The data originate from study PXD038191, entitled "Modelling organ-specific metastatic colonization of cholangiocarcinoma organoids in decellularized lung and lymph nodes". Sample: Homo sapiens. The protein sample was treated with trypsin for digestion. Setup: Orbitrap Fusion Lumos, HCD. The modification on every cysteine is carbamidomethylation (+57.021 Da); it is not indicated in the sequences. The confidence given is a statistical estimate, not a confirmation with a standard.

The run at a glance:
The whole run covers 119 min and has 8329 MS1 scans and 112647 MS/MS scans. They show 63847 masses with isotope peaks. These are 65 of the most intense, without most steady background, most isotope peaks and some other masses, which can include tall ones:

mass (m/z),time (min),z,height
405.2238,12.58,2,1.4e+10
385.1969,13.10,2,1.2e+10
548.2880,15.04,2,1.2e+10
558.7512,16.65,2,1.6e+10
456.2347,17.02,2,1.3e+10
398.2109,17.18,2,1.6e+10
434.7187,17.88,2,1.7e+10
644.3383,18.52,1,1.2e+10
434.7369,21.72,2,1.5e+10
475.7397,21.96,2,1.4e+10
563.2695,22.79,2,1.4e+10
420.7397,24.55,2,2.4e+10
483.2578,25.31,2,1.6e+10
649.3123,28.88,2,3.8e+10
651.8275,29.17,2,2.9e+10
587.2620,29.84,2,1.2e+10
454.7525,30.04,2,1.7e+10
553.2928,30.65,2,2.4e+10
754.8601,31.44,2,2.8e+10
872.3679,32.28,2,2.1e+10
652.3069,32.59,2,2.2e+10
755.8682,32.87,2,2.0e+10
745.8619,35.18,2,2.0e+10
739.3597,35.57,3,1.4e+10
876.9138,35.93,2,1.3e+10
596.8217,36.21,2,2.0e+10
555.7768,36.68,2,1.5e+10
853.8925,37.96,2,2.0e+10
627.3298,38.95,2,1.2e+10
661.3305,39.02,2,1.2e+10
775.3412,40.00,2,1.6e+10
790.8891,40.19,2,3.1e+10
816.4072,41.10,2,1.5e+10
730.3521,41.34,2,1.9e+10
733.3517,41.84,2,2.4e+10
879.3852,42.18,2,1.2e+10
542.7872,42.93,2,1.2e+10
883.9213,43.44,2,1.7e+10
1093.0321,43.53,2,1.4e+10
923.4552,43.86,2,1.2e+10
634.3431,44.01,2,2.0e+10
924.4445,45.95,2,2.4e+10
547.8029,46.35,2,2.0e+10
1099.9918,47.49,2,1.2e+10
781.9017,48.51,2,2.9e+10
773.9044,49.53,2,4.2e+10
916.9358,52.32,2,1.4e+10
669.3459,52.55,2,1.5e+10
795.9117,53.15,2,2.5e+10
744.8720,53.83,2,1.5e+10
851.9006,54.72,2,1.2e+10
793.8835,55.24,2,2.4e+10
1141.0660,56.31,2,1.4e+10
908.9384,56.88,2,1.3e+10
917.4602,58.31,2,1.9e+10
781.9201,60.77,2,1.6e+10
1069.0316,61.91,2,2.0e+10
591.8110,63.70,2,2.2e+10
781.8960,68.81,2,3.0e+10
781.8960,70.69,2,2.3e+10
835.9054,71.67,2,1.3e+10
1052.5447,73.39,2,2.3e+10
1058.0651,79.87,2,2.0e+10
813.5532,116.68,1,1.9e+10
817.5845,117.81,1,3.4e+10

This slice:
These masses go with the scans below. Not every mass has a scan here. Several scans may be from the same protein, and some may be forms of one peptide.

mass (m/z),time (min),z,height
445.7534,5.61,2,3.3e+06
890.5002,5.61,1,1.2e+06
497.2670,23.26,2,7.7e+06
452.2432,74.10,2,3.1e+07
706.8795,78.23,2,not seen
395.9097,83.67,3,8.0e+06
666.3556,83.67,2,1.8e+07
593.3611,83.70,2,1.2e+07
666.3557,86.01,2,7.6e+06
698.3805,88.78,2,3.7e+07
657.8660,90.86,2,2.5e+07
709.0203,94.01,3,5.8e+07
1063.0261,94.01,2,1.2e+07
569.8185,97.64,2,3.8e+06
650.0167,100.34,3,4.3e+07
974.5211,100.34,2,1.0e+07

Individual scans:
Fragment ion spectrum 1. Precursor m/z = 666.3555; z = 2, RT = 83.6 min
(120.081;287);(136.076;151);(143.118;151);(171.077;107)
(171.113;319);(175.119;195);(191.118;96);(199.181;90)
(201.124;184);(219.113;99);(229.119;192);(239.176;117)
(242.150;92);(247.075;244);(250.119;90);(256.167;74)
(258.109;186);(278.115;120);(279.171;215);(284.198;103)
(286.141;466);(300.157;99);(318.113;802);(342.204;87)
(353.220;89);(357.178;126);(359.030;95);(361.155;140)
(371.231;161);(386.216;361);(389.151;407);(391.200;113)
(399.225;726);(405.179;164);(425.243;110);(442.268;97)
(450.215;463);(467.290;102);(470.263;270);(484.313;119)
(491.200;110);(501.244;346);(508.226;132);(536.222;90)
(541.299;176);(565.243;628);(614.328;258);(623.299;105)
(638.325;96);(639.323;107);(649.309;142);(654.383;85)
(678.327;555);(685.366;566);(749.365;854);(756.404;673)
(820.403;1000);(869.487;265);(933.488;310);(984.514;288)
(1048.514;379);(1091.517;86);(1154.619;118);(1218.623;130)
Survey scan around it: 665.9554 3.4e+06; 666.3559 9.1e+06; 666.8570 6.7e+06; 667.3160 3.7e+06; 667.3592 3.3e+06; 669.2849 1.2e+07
Interpreted peaks:
175.119	y1 +R
450.215	y3 +M(+15.99)Q
565.243	y4 +N(+0.98)
678.327	y5 +L
749.365	y6 +A
820.403	y7 +A
933.488	y8 +L
1048.514	y9 +D
1218.623	y11 +GL
171.113	b2 +IG
284.198	b3 +L
399.225	b4 +D
654.383	b7 +LAA
386.216	y3-CH4SO
501.244	y4-CH4SO
614.328	y5-CH4SO
685.366	y6-CH4SO
756.404	y7-CH4SO
869.487	y8-CH4SO
984.514	y9-CH4SO
1154.619	y11-CH4SO
143.118	a2
371.231	a4
256.167	internal LAA
286.141	internal GLD
300.157	internal DLA
342.204	internal LDL
Potential peptides:
- IGLDLAALN(+0.98)M(+15.99)QR - 95%
From: Eosinophil peroxidase (EPX, P11678)

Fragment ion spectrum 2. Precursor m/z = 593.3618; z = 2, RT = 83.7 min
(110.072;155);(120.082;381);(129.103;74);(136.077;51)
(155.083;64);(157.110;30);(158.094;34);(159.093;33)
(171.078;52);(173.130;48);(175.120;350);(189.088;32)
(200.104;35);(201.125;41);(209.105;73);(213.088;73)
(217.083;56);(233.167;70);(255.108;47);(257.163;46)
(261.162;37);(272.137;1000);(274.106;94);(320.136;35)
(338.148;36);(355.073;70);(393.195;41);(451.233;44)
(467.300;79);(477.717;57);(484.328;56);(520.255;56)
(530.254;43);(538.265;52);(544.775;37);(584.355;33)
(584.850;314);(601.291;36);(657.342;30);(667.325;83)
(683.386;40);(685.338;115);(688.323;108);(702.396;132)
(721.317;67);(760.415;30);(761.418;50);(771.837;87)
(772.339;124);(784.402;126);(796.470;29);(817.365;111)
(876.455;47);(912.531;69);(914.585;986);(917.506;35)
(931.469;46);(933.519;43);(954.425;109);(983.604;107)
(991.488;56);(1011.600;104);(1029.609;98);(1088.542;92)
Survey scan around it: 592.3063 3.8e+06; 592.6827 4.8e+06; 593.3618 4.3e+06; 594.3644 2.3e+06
Interpreted peaks:
175.120	y1 +R
484.328	y4 +PLV
914.585	y8
1029.609	y9 +N(+0.98)
272.137	b2 +RN(+0.98)
702.396	b6
912.531	b8 +PL
1011.600	b9 +V
157.110	y1-H2O
158.094	y1-NH3
257.163	y2-NH3
467.300	y4-NH3
255.108	b2-NH3
983.604	a9
584.355	p-H2O^2
584.850	p-NH3^2
233.167	internal FL-CO
261.162	internal FL
120.082	imm F
Potential peptides:
- RN(+0.98)GFLLPLVR - 98%
From: Eosinophil peroxidase (EPX, P11678)

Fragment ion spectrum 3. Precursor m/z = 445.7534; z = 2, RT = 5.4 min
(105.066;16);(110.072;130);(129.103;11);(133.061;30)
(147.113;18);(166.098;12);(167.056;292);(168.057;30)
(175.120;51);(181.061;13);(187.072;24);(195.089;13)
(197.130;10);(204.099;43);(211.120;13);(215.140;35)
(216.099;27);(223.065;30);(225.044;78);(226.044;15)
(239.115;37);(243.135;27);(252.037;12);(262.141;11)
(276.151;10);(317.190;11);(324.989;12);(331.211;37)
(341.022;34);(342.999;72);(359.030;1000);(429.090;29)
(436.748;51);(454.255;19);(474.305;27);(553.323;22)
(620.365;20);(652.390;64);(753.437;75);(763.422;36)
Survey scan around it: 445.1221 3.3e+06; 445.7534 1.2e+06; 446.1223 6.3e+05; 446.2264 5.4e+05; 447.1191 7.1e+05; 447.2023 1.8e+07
Interpreted peaks:
175.120	y1 +R
317.190	y3 +AA
454.255	y4 +H
553.323	y5 +V
652.390	y6 +V
753.437	y7 +T
239.115	b2 +HT
211.120	a2
436.748	p-H2O^2
110.072	imm H
Potential peptides:
- HTVVHAAR - 95%
From: Protein Wnt-11 (WNT11, O96014)

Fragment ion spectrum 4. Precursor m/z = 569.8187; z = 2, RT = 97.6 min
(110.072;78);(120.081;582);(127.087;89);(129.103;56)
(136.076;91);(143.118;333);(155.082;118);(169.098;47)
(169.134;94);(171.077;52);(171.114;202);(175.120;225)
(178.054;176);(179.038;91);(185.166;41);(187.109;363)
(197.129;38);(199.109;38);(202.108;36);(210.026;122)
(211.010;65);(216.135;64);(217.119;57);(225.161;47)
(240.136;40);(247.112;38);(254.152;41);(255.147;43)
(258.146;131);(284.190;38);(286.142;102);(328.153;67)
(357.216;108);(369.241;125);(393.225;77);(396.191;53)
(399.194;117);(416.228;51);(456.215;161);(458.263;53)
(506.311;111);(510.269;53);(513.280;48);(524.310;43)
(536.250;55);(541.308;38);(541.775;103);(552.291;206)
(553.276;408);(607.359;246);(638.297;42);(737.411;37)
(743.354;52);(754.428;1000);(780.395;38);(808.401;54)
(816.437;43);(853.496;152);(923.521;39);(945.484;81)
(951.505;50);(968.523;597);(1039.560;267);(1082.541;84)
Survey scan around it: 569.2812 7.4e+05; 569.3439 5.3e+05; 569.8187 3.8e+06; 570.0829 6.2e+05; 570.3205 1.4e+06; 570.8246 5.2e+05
Interpreted peaks:
175.120	y1 +R
393.225	y3 +AF
506.311	y4 +L
607.359	y5 +T
754.428	y6 +F
853.496	y7 +V
968.523	y8 +N(+0.98)
1039.560	y9 +A
171.114	b2 +VA
286.142	b3 +N(+0.98)
951.505	y8-NH3
143.118	a2
258.146	a3
120.081	imm F
Potential peptides:
- VAN(+0.98)VFTLAFR - 99%
From: Eosinophil peroxidase (EPX, P11678)

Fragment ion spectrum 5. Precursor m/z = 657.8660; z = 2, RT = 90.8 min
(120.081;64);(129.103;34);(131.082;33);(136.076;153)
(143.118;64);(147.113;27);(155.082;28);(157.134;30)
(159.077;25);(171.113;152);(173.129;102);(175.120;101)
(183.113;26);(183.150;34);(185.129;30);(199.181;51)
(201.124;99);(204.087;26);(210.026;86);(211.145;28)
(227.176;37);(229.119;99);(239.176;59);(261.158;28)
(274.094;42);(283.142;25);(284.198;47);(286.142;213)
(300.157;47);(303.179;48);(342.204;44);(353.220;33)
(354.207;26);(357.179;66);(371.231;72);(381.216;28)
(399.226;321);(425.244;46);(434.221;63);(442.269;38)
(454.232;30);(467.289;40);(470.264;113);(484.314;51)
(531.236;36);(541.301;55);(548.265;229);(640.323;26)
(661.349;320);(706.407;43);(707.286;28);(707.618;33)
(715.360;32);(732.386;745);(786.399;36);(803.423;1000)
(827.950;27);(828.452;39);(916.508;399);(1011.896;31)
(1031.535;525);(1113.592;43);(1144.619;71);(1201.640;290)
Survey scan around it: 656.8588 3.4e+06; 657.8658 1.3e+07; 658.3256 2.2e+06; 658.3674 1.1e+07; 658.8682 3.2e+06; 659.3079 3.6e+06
Relative to scan 1, this peptide measures about 16.98 Da lighter. Recurring here: scan 1's b2, b3, b4 and y1. Shifted by that mass: that scan's y4 to 548.265, y5 to 661.349, y6 to 732.386, y7 to 803.423, y8 to 916.508.
Interpreted peaks:
175.120	y1 +R
303.179	y2 +Q
434.221	y3 +M
548.265	y4 +N
661.349	y5 +L
732.386	y6 +A
803.423	y7 +A
916.508	y8 +L
1031.535	y9 +D
1144.619	y10 +L
1201.640	y11 +G
171.113	b2 +IG
284.198	b3 +L
399.226	b4 +D
531.236	y4-NH3
715.360	y6-NH3
786.399	y7-NH3
381.216	b4-H2O
143.118	a2
371.231	a4
157.134	internal LA-CO
185.129	internal LA
201.124	internal LD-CO
229.119	internal LD
286.142	internal GLD
300.157	internal DLA
342.204	internal LDL
Potential peptides:
- IGLDLAALNMQR - 99%
From: Eosinophil peroxidase (EPX, P11678)

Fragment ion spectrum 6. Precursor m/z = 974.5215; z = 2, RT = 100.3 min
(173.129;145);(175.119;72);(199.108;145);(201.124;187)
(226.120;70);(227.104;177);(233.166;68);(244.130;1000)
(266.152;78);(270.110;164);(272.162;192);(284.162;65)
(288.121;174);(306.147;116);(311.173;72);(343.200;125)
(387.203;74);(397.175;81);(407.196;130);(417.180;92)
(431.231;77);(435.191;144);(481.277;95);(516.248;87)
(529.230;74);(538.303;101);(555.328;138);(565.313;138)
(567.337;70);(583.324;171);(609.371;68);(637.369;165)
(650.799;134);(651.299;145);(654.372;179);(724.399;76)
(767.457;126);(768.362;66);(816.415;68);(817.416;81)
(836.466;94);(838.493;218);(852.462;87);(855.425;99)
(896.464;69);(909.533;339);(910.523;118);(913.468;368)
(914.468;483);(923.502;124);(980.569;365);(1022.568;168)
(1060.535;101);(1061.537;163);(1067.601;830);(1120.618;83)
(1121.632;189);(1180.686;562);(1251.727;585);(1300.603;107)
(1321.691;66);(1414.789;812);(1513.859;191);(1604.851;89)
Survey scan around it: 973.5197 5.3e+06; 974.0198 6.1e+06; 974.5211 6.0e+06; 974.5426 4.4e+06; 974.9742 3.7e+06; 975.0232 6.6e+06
Interpreted peaks:
175.119	y1 +R
567.337	y5
654.372	y6 +S
767.457	y7 +I
838.493	y8 +A
909.533	y9 +A
980.569	y10 +A
1067.601	y11 +S
1180.686	y12 +L
1251.727	y13 +A
1414.789	y14 +Y
1513.859	y15 +V
288.121	b3 +ESA
435.191	b4 +F
768.362	b7 +VYA
270.110	b3-H2O
417.180	b4-H2O
516.248	b5-H2O
407.196	a4
173.129	internal LS-CO
201.124	internal LS
272.162	internal ALS
306.147	internal SAF
343.200	internal ALSA
Potential peptides:
- ESAFVYALSAAAISHAIAR - 99%
From: Protein Wnt-11 (WNT11, O96014)

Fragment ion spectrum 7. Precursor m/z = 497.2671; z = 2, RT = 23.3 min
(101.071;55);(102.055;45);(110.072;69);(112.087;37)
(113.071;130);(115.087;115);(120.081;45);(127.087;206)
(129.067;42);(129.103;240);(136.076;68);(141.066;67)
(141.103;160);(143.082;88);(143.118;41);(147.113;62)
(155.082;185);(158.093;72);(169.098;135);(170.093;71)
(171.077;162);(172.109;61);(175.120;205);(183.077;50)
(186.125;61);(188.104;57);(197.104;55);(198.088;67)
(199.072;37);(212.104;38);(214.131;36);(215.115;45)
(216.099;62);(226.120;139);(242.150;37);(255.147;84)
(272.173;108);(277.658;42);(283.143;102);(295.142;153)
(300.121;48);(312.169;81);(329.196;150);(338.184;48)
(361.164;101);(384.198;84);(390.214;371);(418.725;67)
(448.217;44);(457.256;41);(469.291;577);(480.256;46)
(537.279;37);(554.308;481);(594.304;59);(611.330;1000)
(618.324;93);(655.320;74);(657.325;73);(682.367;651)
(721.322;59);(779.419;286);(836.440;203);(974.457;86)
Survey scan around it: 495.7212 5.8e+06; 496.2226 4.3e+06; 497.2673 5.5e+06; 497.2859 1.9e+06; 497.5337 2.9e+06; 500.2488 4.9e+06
Interpreted peaks:
175.120	y1 +R
457.256	y5
554.308	y6 +P
277.658	y6^2
155.082	b2 +GP
537.279	b5 +REP
594.304	b6 +G
158.093	y1-NH3
214.131	y2-H2O
215.115	y2-NH3
127.087	a2
102.055	imm E
112.087	imm R-NH3
Potential peptides:
- GPREPGPAGR - 98%
From: Epiplakin (EPPK1, P58107)

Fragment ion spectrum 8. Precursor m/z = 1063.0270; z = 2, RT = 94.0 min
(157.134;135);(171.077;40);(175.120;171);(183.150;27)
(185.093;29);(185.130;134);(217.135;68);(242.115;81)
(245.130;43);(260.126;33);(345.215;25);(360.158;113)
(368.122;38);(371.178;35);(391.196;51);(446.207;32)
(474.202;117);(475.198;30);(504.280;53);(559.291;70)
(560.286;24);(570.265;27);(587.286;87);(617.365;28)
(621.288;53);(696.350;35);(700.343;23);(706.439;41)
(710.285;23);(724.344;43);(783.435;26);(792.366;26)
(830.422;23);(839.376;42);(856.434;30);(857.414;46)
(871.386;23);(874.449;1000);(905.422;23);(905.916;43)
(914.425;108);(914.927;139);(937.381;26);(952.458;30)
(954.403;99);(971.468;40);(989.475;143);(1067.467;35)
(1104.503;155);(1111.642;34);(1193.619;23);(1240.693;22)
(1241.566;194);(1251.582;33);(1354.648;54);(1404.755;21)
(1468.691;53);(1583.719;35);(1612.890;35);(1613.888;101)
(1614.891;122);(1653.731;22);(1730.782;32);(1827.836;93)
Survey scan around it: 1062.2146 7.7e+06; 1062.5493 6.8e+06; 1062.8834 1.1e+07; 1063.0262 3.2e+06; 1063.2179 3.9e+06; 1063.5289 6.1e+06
Interpreted peaks:
175.120	y1 +R
391.196	y3 +TN(+0.98)
504.280	y4 +L
617.365	y5 +L
874.449	y7 +PC
989.475	y8 +D
1104.503	y9 +D
1241.566	y10 +H
621.288	y10^2
1354.648	y11 +L
1468.691	y12 +N
1583.719	y13 +D
792.366	y13^2
1730.782	y14 +F
1827.836	y15 +P
914.425	y15^2
185.130	b2 +AL
856.434	y7-H2O
971.468	y8-H2O
905.422	y15-H2O^2
905.916	y15-NH3^2
157.134	a2
217.135	internal PF-CO
245.130	internal PF
360.158	internal PFD
368.122	internal HDD
371.178	internal PCL
474.202	internal PFDN
587.286	internal PFDNL
724.344	internal PFDNLH
914.927	y15^2+i
Potential peptides:
- ALLPFDNLHDDPCLLTN(+0.98)R - 98%
From: Eosinophil peroxidase (EPX, P11678) (or a close relative)

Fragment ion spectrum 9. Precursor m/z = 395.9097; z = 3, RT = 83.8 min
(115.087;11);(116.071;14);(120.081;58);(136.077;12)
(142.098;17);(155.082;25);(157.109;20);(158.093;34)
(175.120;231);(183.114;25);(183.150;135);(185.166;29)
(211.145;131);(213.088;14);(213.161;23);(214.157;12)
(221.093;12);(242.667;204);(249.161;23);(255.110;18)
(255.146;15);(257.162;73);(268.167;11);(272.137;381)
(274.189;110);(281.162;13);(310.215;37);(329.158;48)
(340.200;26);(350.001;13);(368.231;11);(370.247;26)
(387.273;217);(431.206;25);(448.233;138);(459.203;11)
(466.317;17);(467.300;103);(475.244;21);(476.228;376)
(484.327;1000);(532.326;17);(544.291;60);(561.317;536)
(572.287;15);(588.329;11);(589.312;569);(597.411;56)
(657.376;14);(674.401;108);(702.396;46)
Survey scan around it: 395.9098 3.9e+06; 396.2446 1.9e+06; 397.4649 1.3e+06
Same neutral mass as scan 2, in a different charge state and at about the same time. Shared peaks include that scan's b2, b6, y1 and y4.
Interpreted peaks:
175.120	y1 +R
274.189	y2 +V
387.273	y3 +L
484.327	y4 +P
242.667	y4^2
597.411	y5 +L
272.137	b2 +RN(+0.98)
329.158	b3 +G
476.228	b4 +F
589.312	b5 +L
702.396	b6 +L
157.109	y1-H2O
158.093	y1-NH3
257.162	y2-NH3
370.247	y3-NH3
466.317	y4-H2O
467.300	y4-NH3
255.110	b2-NH3
459.203	b4-NH3
572.287	b5-NH3
448.233	a4
561.317	a5
674.401	a6
183.150	internal LP-CO
185.166	internal LV-CO
211.145	internal LP
213.161	internal LV
310.215	internal PLV
120.081	imm F
Potential peptides:
- RN(+0.98)GFLLPLVR - 99%
From: Eosinophil peroxidase (EPX, P11678)

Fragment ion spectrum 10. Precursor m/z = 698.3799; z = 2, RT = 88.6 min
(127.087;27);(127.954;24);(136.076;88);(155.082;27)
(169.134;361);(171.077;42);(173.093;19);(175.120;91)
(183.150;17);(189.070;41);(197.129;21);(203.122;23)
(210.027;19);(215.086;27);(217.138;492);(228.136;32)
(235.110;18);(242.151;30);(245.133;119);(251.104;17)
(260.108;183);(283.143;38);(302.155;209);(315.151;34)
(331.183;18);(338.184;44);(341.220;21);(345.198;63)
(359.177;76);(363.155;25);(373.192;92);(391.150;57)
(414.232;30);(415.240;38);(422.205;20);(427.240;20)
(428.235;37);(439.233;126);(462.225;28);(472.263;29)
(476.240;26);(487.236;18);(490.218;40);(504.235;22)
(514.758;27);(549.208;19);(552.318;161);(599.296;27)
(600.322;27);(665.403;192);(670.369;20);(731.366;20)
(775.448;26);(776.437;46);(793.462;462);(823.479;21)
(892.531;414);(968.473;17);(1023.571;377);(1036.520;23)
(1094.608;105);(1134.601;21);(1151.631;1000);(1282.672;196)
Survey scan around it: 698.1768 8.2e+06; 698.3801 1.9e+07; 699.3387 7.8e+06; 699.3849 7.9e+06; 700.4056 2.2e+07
Interpreted peaks:
175.120	y1 +R
338.184	y2 +Y
439.233	y3 +T
552.318	y4 +I
665.403	y5 +I
793.462	y6 +Q
892.531	y7 +V
1023.571	y8 +M
1094.608	y9 +A
1151.631	y10 +G
1282.672	y11 +M
245.133	b2 +IM
302.155	b3 +G
373.192	b4 +A
504.235	b5 +M
731.366	b7 +VQ
422.205	y3-NH3
775.448	y6-H2O
776.437	y6-NH3
1134.601	y10-NH3
217.138	a2
345.198	a4
476.240	a5
189.070	internal MG
228.136	internal VQ
242.151	internal QI
260.108	internal MGA
341.220	internal VQI
359.177	internal MVQ
391.150	internal MGAM
472.263	internal MVQI
136.076	imm Y
Potential peptides:
- IMGAMVQIITYR - 99%
From: Eosinophil peroxidase (EPX, P11678)

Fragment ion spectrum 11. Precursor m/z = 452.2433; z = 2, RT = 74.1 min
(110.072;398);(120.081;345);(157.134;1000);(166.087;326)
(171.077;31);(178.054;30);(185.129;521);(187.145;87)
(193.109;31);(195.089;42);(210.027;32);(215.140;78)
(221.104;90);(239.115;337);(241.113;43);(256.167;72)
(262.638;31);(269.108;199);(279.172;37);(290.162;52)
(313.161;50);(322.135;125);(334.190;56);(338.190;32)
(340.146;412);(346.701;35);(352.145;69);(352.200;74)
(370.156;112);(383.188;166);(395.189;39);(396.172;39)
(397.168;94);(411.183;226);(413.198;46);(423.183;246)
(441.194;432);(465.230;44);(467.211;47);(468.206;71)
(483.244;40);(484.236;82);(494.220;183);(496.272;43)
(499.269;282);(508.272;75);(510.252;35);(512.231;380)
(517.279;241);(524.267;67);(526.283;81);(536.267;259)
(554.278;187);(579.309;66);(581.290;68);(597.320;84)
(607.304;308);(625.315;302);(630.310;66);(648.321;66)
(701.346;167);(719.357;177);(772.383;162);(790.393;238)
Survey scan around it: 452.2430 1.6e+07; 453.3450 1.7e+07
Interpreted peaks:
166.087	y1 +F
279.172	y2 +L
517.279	y4 +HT
648.321	y5 +M
719.357	y6 +A
790.393	y7 +A
185.129	b2 +LA
256.167	b3 +A
524.267	b5 +MH
262.638	b5^2
625.315	b6 +T
313.161	b6^2
499.269	y4-H2O
630.310	y5-H2O
701.346	y6-H2O
772.383	y7-H2O
607.304	b6-H2O
157.134	a2
496.272	a5
597.320	a6
187.145	internal TL-CO
215.140	internal TL
221.104	internal HT-H2O
239.115	internal HT
241.113	internal MH-CO
269.108	internal MH
334.190	internal HTL-H2O
340.146	internal AMH
352.145	internal MHT-H2O
352.200	internal HTL
370.156	internal MHT
411.183	internal AAMH
441.194	internal AMHT
483.244	internal MHTL
110.072	imm H
120.081	imm F
Potential peptides:
- LAAMHTLF - 99%
From: Eosinophil peroxidase (EPX, P11678)

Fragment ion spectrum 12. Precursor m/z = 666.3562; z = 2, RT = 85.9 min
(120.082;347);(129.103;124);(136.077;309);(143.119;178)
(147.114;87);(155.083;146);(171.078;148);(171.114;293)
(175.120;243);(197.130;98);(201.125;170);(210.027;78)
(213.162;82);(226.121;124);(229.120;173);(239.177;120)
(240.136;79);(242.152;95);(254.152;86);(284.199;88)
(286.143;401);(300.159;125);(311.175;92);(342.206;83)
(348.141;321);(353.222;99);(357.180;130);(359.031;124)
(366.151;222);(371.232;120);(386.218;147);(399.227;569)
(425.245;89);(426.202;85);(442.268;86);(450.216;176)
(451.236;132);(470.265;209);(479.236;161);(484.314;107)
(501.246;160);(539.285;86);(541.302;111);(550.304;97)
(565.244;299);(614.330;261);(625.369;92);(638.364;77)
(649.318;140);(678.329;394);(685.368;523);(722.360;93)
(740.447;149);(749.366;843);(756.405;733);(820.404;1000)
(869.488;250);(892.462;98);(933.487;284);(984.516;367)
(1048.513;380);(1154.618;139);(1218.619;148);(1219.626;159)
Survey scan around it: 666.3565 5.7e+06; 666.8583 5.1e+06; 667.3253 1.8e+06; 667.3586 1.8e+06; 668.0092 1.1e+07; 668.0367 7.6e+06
Same precursor as scan 1, but 2 min later. Recurring here: that scan's y3, y4, y5, y6, y7, y8, y9 and y11.
Interpreted peaks:
175.120	y1 +R
450.216	y3 +M(+15.99)Q
565.244	y4 +N(+0.98)
678.329	y5 +L
749.366	y6 +A
820.404	y7 +A
933.487	y8 +L
1048.513	y9 +D
1218.619	y11 +GL
171.114	b2 +IG
284.199	b3 +L
399.227	b4 +D
386.218	y3-CH4SO
501.246	y4-CH4SO
614.330	y5-CH4SO
685.368	y6-CH4SO
756.405	y7-CH4SO
869.488	y8-CH4SO
984.516	y9-CH4SO
1154.618	y11-CH4SO
143.119	a2
371.232	a4
286.143	internal GLD
300.159	internal DLA
342.206	internal LDL
1219.626	y11+i
Potential peptides:
- IGLDLAALN(+0.98)M(+15.99)QR - 98%
From: Eosinophil peroxidase (EPX, P11678)

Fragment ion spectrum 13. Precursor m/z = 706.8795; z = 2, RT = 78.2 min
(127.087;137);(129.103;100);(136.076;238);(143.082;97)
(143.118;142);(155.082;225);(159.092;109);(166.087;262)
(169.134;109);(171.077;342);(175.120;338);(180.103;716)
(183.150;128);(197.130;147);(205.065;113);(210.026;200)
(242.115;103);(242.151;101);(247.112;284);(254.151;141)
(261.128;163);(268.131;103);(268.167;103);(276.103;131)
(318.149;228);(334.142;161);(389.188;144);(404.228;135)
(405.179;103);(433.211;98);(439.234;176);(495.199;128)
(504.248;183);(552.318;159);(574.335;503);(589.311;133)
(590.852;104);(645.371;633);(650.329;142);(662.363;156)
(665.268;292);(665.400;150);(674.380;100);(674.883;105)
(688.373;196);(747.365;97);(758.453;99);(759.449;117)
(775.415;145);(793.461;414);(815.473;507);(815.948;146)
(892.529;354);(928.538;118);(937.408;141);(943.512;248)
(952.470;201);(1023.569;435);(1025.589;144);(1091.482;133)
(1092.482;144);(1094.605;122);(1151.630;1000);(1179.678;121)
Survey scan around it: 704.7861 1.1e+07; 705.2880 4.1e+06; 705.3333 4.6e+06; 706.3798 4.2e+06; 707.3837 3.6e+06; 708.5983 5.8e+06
Interpreted peaks:
175.120	y1 +R
439.234	y3 +TY
552.318	y4 +I
665.400	y5 +I
793.461	y6 +Q
892.529	y7 +V
1023.569	y8 +M
1094.605	y9 +A
1151.630	y10 +G
261.128	b2 +IM(+15.99)
318.149	b3 +G
389.188	b4 +A
197.130	b2-CH4SO
254.151	b3-CH4SO
674.380	p-CH4SO^2
276.103	internal M(+15.99)GA
136.076	imm Y
674.883	p-CH4SO^2+i
Potential peptides:
- IM(+15.99)GAMVQIITYR selected as M+1 - 99%
From: Eosinophil peroxidase (EPX, P11678)

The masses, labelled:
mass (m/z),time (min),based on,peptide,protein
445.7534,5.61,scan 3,HTVVHAAR,WNT11
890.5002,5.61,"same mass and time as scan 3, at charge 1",HTVVHAAR,WNT11
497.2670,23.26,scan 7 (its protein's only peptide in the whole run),GPREPGPAGR,EPPK1 (rests on one peptide)
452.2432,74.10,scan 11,LAAMHTLF,EPX
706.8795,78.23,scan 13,IM(+15.99)GAMVQIITYR selected as M+1,EPX
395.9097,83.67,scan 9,RN(+0.98)GFLLPLVR,EPX
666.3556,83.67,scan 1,IGLDLAALN(+0.98)M(+15.99)QR,EPX
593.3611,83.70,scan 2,RN(+0.98)GFLLPLVR,EPX
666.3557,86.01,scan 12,IGLDLAALN(+0.98)M(+15.99)QR,EPX
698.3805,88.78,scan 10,IMGAMVQIITYR,EPX
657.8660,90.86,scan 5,IGLDLAALNMQR,EPX
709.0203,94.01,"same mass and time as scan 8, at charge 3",ALLPFDNLHDDPCLLTN(+0.98)R,EPX (or a close relative)
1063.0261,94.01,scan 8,ALLPFDNLHDDPCLLTN(+0.98)R,EPX (or a close relative)
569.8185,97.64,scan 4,VAN(+0.98)VFTLAFR,EPX
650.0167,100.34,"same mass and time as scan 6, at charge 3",ESAFVYALSAAAISHAIAR,WNT11
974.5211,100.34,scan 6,ESAFVYALSAAAISHAIAR,WNT11

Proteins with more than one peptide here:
- Scans 1, 2, 4, 5, 8, 9, 10, 11, 12 and 13: 6 peptides of Eosinophil peroxidase (EPX, P11678). These scans cover residues 191-200, 347-364, 384-391, 421-432, 462-471 and 551-562 of its 715 residues. 1 of the peptides could also come from a close relative.
- Scans 3 and 6: 2 peptides of Protein Wnt-11 (WNT11, O96014). These scans cover residues 67-74 and 110-128 of its 354 residues.